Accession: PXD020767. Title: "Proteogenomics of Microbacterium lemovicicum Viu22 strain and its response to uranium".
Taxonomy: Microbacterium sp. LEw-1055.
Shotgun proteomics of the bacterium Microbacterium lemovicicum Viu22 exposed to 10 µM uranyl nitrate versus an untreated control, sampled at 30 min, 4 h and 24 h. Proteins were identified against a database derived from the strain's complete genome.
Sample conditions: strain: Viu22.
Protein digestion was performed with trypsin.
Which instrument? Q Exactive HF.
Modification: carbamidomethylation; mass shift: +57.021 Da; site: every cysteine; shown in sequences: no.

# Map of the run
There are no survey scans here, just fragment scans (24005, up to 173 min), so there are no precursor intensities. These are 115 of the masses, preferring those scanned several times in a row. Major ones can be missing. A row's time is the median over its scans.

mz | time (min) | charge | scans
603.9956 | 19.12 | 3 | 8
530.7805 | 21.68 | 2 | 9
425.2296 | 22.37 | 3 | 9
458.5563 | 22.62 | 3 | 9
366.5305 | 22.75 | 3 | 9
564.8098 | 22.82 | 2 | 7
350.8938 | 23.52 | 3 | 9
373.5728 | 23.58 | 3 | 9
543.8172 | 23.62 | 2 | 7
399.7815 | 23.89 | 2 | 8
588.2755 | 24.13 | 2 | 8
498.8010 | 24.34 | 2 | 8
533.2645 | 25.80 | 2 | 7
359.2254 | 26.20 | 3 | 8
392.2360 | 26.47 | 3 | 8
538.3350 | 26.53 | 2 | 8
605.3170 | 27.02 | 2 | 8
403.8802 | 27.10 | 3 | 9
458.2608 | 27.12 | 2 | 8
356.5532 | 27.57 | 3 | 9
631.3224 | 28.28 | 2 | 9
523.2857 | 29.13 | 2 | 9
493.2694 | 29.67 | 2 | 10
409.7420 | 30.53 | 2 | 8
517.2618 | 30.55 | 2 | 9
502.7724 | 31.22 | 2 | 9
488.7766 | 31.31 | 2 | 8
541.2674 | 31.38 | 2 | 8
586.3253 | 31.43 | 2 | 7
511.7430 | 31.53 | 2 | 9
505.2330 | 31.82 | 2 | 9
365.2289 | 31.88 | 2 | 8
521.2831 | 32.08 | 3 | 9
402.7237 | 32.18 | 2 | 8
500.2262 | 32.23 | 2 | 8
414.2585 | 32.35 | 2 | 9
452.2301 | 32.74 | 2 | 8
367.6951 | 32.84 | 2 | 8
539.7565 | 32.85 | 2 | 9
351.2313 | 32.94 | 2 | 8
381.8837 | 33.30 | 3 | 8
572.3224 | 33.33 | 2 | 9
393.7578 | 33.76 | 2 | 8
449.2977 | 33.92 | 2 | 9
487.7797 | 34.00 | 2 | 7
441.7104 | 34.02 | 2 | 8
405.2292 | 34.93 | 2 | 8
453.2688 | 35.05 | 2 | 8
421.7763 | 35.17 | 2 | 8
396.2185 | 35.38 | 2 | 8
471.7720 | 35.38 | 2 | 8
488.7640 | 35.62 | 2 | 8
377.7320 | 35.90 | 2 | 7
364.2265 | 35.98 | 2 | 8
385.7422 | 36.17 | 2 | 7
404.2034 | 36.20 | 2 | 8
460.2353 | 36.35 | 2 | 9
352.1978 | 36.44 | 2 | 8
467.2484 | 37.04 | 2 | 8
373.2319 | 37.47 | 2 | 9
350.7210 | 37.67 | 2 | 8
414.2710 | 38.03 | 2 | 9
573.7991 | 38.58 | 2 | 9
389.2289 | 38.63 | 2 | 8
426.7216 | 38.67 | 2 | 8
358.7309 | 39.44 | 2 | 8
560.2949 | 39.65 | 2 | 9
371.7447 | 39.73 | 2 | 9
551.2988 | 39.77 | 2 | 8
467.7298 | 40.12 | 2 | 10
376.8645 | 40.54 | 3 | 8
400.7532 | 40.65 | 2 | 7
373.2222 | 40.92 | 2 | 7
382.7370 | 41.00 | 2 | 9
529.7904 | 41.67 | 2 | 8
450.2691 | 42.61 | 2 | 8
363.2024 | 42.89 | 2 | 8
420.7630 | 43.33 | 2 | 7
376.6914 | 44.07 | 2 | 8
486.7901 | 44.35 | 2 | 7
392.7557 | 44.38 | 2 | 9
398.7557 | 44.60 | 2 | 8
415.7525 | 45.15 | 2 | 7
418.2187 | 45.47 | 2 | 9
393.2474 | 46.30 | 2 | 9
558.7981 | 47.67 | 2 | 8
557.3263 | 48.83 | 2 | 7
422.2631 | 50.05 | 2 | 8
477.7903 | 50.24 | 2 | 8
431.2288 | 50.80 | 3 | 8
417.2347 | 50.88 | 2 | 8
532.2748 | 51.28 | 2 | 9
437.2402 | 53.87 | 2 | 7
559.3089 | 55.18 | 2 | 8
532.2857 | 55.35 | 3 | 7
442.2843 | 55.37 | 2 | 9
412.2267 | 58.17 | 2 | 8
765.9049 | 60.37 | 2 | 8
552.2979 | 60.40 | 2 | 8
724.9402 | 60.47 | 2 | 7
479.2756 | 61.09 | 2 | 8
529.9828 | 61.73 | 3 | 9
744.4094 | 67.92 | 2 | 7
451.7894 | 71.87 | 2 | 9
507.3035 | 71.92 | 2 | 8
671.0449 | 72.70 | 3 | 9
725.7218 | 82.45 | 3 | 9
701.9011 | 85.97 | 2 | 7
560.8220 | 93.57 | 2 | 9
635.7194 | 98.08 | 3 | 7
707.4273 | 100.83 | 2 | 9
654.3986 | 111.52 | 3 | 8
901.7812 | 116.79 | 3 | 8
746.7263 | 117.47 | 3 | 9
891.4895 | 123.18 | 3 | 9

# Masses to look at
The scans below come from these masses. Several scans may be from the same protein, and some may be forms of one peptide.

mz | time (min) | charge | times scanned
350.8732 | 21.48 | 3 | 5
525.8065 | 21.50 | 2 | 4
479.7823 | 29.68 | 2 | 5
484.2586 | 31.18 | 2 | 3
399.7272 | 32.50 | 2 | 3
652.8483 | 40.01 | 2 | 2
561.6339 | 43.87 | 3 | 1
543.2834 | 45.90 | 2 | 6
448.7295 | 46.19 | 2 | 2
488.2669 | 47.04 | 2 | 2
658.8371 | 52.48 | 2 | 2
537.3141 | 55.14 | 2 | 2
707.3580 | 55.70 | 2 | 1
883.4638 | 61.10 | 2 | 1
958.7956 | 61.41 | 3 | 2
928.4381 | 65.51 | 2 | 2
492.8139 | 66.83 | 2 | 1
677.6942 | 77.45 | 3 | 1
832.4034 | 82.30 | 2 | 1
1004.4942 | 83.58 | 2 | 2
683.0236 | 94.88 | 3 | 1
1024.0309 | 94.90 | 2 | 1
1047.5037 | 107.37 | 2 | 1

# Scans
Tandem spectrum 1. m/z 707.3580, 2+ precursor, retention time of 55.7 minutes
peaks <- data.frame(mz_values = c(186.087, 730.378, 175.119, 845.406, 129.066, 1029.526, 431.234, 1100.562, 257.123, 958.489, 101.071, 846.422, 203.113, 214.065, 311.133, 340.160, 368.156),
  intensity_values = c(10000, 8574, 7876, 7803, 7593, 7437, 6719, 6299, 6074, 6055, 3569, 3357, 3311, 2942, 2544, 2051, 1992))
Potential peptides: {"GAGQAALDALDQQR": 0.99}
Peak assignments:
101.071	a2
129.066	b2
175.119	y1
186.087	b3
257.123	int. QQ
368.156	b5-17
431.234	y3
730.378	y6
845.406	y7
958.489	y8
1029.526	y9
1100.562	y10

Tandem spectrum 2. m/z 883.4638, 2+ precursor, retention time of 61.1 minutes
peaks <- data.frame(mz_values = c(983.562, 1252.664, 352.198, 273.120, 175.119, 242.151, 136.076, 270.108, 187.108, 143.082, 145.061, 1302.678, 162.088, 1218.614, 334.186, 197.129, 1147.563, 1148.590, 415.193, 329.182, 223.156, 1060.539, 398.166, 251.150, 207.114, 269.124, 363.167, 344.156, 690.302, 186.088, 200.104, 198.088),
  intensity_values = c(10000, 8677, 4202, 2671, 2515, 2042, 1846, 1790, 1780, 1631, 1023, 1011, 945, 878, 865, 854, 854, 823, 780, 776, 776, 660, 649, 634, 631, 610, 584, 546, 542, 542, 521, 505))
Potential peptides: {"AAVSGQPGDPNASAAALLR": 0.90}
Peak assignments:
143.082	b2
145.061	int. SG
175.119	y1
186.088	int. GQ
187.108	int. VS
242.151	b3
270.108	int. PGD
273.120	int. SGQ
329.182	b4
344.156	int. NASA
398.166	int. QPGD
983.562	y10
1252.664	y13

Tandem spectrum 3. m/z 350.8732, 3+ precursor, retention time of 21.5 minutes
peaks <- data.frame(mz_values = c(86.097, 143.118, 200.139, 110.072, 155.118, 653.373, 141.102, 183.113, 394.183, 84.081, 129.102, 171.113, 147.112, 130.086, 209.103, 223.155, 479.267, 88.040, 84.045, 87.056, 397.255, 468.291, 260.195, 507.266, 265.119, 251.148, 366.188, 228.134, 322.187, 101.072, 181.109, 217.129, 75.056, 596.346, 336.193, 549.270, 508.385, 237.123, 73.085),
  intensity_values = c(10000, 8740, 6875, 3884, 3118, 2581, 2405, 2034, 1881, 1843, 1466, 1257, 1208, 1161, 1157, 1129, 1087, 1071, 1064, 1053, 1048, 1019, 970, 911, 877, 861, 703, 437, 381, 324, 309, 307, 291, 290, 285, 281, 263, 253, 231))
Potential peptides: {"NIAVGQAHIK": 0.99}
Source protein: Small ribosomal subunit protein uS11 (rpsK, A0A147F509, Microbacterium testaceum)
Peak assignments:
84.045	imm. Q-17
84.081	imm. K-17
86.097	imm. L/I
87.056	a1
101.072	imm. Q
110.072	imm. H
129.102	y1-18
130.086	y1-17
143.118	int. AV-28
147.112	y1
171.113	int. AV
181.109	int. AH-28
200.139	a2
209.103	int. AH
223.155	int. HI-28
228.134	b2
251.148	int. HI
260.195	y2
322.187	int. AHI
394.183	int. GQAH
397.255	y3
468.291	y4
596.346	y5
653.373	y6

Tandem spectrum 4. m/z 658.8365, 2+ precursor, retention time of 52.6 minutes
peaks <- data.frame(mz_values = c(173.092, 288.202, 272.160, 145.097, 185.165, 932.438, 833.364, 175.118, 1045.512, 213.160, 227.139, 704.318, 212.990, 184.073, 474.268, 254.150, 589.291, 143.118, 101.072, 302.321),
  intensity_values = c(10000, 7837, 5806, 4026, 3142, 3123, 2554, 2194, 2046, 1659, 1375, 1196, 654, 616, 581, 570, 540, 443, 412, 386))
Potential peptides: {"TAVIVEDDADLR": 0.99}
Peak assignments:
145.097	a2
173.092	b2
175.118	y1
185.165	int. VI-28
213.160	int. VI
254.150	b3-18
272.160	b3
288.202	y2
474.268	y4
589.291	y5
704.318	y6
833.364	y7
932.438	y8
1045.512	y9

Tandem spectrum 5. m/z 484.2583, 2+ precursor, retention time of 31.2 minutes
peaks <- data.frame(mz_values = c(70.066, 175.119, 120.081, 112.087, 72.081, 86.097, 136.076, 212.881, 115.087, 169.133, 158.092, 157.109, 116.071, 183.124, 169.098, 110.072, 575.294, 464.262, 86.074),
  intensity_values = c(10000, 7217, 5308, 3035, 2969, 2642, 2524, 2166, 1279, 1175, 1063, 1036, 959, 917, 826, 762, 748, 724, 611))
Potential peptides: {"RAFEAAFR": 0.90}
Source protein: Glucose-6-phosphate isomerase (pgi_2, A0A4Y3QQL3, Microbacterium testaceum)
Peak assignments:
112.087	imm. R-17
120.081	imm. F
157.109	y1-18
158.092	y1-17
175.119	y1
464.262	y4
575.294	b5

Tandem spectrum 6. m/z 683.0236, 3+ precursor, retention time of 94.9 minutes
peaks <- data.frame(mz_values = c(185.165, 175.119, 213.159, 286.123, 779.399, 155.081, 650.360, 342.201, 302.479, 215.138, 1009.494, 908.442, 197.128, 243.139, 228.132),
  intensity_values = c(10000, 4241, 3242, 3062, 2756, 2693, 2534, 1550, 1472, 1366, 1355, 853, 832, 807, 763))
Potential peptides: {"VIEIAPGMVQTEEFTLNR": 0.90}
Peak assignments:
155.081	int. PG
175.119	y1
185.165	a2
197.128	int. TL-18
213.159	b2
215.138	int. TL
228.132	int. VQ
286.123	int. PGM
342.201	b3
650.360	y5
779.399	y6
908.442	y7
1009.494	y8

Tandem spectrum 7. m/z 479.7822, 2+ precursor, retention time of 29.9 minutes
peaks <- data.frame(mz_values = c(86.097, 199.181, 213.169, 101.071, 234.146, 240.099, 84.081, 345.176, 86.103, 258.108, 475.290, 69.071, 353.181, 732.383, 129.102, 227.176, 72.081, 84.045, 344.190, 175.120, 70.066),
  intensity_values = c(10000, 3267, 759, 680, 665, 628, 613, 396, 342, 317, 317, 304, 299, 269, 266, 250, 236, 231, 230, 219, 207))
Potential peptides: {"IIEQLQSK": 0.90}
Peak assignments:
84.045	imm. E-18
84.081	imm. K-17
86.097	imm. L/I
101.071	imm. Q
129.102	y1-18
199.181	a2
227.176	b2
234.146	y2
240.099	int. EQ-18
258.108	int. EQ
344.190	y3-18
345.176	y3-17
475.290	y4
732.383	y6

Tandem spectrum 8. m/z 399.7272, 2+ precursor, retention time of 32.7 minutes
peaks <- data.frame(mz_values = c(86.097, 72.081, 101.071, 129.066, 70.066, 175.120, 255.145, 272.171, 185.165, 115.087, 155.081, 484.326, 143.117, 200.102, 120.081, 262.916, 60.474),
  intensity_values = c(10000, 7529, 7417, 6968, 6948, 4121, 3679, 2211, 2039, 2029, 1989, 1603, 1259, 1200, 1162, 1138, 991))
Potential peptides: {"GAADIVPR": 0.95}
Source protein: Porphobilinogen deaminase (hemC, A0A147ETS5, Microbacterium testaceum)
Peak assignments:
70.066	imm. P
72.081	imm. V
86.097	imm. L/I
101.071	a2
129.066	b2
175.120	y1
200.102	b3
255.145	y2-17
272.171	y2
484.326	y4

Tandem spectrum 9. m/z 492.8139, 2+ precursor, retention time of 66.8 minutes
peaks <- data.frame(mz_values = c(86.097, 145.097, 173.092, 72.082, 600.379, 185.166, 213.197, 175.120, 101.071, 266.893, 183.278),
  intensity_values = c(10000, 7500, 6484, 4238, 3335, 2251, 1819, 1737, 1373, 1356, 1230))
Potential peptides: {"TALVLQALR": 0.90}
Peak assignments:
72.082	imm. V
86.097	imm. L/I
101.071	imm. Q
145.097	a2
173.092	b2
175.120	y1
600.379	y5

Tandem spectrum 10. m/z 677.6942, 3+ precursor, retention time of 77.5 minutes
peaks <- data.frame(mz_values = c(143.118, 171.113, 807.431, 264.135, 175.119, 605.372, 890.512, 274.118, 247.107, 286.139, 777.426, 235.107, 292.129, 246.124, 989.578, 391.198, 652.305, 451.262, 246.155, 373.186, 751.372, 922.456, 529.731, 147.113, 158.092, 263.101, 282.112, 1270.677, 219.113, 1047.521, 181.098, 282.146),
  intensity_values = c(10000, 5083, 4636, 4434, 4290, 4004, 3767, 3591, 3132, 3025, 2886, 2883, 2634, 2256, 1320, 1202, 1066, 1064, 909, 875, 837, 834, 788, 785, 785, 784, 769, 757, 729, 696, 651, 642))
Potential peptides: {"QYVPTTASGHVIGDGILFR": 0.90}
Peak assignments:
143.118	int. IG-28
158.092	y1-17
171.113	int. IG
175.119	y1
264.135	a2
274.118	b2-18
286.139	int. IGD
292.129	b2
373.186	b3-18
391.198	b3
605.372	y5
777.426	y7
890.512	y8
989.578	y9

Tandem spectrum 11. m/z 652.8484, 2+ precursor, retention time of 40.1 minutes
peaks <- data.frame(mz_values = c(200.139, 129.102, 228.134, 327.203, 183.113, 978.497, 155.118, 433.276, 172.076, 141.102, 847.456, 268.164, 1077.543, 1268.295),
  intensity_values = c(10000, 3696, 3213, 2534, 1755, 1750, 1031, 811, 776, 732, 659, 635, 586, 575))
Potential peptides: {"NLVMAEVDSAKK": 0.90}
Peak assignments:
129.102	y1-18
200.139	a2
228.134	b2
327.203	b3
433.276	y4
847.456	y8
978.497	y9
1077.543	y10

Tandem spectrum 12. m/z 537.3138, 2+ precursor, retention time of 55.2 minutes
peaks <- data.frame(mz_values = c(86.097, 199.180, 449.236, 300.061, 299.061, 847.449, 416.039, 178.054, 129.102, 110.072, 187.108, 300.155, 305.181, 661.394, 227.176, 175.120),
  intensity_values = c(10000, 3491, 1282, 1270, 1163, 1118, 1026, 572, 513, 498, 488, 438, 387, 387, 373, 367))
Potential peptides: {"LLGELVSGGTK": 0.90}
Peak assignments:
86.097	imm. L/I
129.102	y1-18
187.108	int. VS
199.180	a2
227.176	b2
300.155	int. LGE
305.181	y3
449.236	y5
661.394	y7
847.449	y9

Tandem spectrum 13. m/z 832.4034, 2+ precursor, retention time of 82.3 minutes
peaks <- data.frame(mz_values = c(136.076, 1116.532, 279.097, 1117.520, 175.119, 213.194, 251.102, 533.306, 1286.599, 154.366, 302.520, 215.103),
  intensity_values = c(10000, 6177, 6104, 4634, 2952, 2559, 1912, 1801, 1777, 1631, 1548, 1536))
Potential peptides: {"YDVGLSSFFDTKER": 0.90}
Peak assignments:
136.076	imm. Y
175.119	y1
215.103	int. DV
251.102	a2
279.097	b2
533.306	y4
1116.532	y9

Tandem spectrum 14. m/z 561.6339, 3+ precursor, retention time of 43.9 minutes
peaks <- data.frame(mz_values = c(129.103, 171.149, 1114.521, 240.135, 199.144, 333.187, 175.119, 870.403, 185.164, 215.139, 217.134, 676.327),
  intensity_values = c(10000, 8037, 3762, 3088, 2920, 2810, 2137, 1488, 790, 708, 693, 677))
Potential peptides: {"VVIEKPFGHDLDSAR": 0.90}
Peak assignments:
171.149	a2
175.119	y1
199.144	b2
333.187	y3
676.327	y6
870.403	y8
1114.521	y10

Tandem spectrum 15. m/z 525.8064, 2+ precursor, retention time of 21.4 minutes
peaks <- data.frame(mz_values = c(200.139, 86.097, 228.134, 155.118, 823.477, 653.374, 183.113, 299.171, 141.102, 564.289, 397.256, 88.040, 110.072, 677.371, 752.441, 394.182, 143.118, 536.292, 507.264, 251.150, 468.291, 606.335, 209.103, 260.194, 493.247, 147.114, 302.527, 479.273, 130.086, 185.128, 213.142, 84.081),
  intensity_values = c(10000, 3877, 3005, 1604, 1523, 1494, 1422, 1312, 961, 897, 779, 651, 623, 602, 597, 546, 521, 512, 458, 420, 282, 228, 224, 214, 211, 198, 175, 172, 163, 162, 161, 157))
Same neutral mass as scan 3, at another charge and at about the same time. Shared peaks include that scan's b2, y1, y2, y3, y4 and y6.
Potential peptides: {"NIAVGQAHIK": 0.99}
Source protein: Small ribosomal subunit protein uS11 (rpsK, A0A147F509, Microbacterium testaceum)
Peak assignments:
84.081	imm. K-17
86.097	imm. L/I
110.072	imm. H
130.086	y1-17
147.114	y1
185.128	int. IA
200.139	a2
209.103	int. AH
228.134	b2
251.150	int. HI
260.194	y2
299.171	b3
394.182	int. GQAH
397.256	y3
468.291	y4
653.374	y6
752.441	y7
823.477	y8

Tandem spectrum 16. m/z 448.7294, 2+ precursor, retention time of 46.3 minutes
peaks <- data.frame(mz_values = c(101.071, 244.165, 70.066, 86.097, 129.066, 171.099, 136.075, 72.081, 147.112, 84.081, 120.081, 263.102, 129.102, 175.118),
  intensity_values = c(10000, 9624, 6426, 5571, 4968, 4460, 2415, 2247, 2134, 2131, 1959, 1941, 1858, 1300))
Potential peptides: {"GADFYVPK": 0.90}
Peak assignments:
70.066	imm. P
72.081	imm. V
84.081	imm. K-17
101.071	a2
120.081	imm. F
129.066	b2
129.102	y1-18
136.075	imm. Y
147.112	y1
244.165	y2
263.102	int. DF

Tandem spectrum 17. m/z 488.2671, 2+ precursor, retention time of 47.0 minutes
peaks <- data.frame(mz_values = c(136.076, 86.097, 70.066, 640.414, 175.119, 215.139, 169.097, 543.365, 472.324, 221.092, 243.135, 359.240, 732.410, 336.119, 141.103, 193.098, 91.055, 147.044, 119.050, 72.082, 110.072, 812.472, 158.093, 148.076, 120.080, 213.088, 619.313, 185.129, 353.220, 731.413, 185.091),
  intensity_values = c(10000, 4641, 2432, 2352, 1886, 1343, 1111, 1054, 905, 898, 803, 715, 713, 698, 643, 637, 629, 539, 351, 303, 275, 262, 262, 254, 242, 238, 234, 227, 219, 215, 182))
Potential peptides: {"YGDPAIAIR": 0.99}
Peak assignments:
70.066	imm. P
86.097	imm. L/I
136.076	imm. Y
141.103	int. PA-28
158.093	y1-17
169.097	int. PA
175.119	y1
185.091	int. DP-28
185.129	int. AI
193.098	a2
213.088	int. DP
221.092	b2
336.119	b3
353.220	int. PAIA
359.240	y3
472.324	y4
543.365	y5
640.414	y6

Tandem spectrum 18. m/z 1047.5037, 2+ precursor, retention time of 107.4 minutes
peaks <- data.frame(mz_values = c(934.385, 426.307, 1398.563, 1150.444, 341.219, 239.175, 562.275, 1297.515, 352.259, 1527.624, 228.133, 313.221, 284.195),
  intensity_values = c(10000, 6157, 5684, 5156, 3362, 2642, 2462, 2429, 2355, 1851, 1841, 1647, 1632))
Potential peptides: {"LGLGLLETFSEPCDVCAGR": 0.90}
Peak assignments:
228.133	int. GLG
284.195	b3
313.221	a4
341.219	b4
562.275	y5
934.385	y8
1150.444	y10
1297.515	y11
1398.563	y12
1527.624	y13

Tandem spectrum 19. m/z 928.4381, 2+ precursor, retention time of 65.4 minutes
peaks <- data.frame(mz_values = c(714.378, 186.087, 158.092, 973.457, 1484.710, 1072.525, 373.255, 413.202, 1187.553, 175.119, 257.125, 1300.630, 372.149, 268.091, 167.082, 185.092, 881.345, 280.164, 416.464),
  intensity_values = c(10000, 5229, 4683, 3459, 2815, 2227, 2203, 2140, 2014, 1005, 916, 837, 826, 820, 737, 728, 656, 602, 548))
Potential peptides: {"NAADPSLDVSGDPEDVVR": 0.99}
Peak assignments:
158.092	a2
167.082	int. PS-18
175.119	y1
185.092	int. PS
186.087	b2
257.125	b3
372.149	b4
373.255	y3
413.202	int. DPSL
714.378	y6
973.457	y9
1072.525	y10
1187.553	y11
1300.630	y12
1484.710	y14

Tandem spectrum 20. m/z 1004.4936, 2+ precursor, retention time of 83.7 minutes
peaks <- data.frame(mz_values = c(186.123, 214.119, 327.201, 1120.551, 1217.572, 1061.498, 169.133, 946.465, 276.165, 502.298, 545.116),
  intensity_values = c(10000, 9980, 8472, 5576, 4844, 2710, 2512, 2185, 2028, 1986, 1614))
Potential peptides: {"NVLMGYLGVDSNAGDQAGVK": 0.90}
Peak assignments:
186.123	a2
214.119	b2
327.201	b3
502.298	y5
946.465	y10
1061.498	y11
1217.572	y13

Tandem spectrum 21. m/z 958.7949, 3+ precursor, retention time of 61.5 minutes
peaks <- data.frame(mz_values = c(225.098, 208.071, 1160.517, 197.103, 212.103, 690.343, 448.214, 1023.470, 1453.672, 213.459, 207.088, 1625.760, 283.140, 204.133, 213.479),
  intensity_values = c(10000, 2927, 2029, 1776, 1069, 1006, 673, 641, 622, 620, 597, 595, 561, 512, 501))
Potential peptides: {"SHPNAGETVTLAATAGHVHAFDIESGER": 0.90}
Peak assignments:
197.103	a2
207.088	b2-18
212.103	int. PN
225.098	b2
283.140	int. PNA
448.214	y4
690.343	y6
1023.470	y9
1160.517	y10
1453.672	y13
1625.760	y15

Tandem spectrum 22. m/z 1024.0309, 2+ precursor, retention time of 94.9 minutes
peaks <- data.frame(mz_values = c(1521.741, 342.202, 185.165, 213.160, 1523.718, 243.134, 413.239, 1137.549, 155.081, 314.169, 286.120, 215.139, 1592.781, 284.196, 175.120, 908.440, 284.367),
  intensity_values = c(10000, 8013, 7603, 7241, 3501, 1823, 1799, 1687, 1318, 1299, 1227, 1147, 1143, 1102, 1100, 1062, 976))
The same neutral mass as scan 6, at another charge and at about the same time. Shared peaks include that scan's b2, b3, y1 and y7.
Potential peptides: {"VIEIAPGMVQTEEFTLNR": 0.90}
Peak assignments:
155.081	int. PG
175.120	y1
185.165	a2
213.160	b2
215.139	int. TL
243.134	int. IE
314.169	int. EIA
342.202	b3
908.440	y7
1137.549	y9
1521.741	y13
1592.781	y14

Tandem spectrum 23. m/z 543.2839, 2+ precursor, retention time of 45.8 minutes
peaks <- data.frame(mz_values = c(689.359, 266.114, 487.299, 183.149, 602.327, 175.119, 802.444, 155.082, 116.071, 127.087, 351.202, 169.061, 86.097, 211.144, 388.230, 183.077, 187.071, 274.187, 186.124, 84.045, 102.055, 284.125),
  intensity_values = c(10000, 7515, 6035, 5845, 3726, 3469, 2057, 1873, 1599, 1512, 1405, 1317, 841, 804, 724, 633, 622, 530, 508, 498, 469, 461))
Potential peptides: {"EGPLSDVNVR": 0.99}
Peak assignments:
84.045	imm. E-18
86.097	imm. L/I
102.055	a1
127.087	int. GP-28
155.082	int. GP
169.061	b2-18
175.119	y1
183.149	int. PL-28
187.071	b2
211.144	int. PL
266.114	b3-18
274.187	y2
284.125	b3
388.230	y3
487.299	y4
602.327	y5
689.359	y6
802.444	y7

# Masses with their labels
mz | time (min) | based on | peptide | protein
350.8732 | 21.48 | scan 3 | NIAVGQAHIK | rpsK
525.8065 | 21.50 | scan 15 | NIAVGQAHIK | rpsK
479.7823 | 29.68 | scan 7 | IIEQLQSK | -
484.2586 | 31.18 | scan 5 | RAFEAAFR | Glucose-6-phosphate isomerase (A0A4Y3QQL3)
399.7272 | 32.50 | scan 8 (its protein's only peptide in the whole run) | GAADIVPR | hemC (rests on one peptide)
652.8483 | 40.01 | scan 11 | NLVMAEVDSAKK | -
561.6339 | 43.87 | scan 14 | VVIEKPFGHDLDSAR | -
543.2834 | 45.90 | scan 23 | EGPLSDVNVR | -
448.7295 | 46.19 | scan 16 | GADFYVPK | -
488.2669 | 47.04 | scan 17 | YGDPAIAIR | -
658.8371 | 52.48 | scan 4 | TAVIVEDDADLR | -
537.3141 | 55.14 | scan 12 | LLGELVSGGTK | -
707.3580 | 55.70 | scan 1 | GAGQAALDALDQQR | -
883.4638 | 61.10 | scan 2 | AAVSGQPGDPNASAAALLR | -
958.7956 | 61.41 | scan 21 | SHPNAGETVTLAATAGHVHAFDIESGER | -
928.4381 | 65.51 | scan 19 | NAADPSLDVSGDPEDVVR | -
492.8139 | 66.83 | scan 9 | TALVLQALR | -
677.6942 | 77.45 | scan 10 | QYVPTTASGHVIGDGILFR | -
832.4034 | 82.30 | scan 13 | YDVGLSSFFDTKER | -
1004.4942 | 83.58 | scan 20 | NVLMGYLGVDSNAGDQAGVK | -
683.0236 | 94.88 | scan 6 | VIEIAPGMVQTEEFTLNR | -
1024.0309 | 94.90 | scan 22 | VIEIAPGMVQTEEFTLNR | -
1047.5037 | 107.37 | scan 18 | LGLGLLETFSEPCDVCAGR | -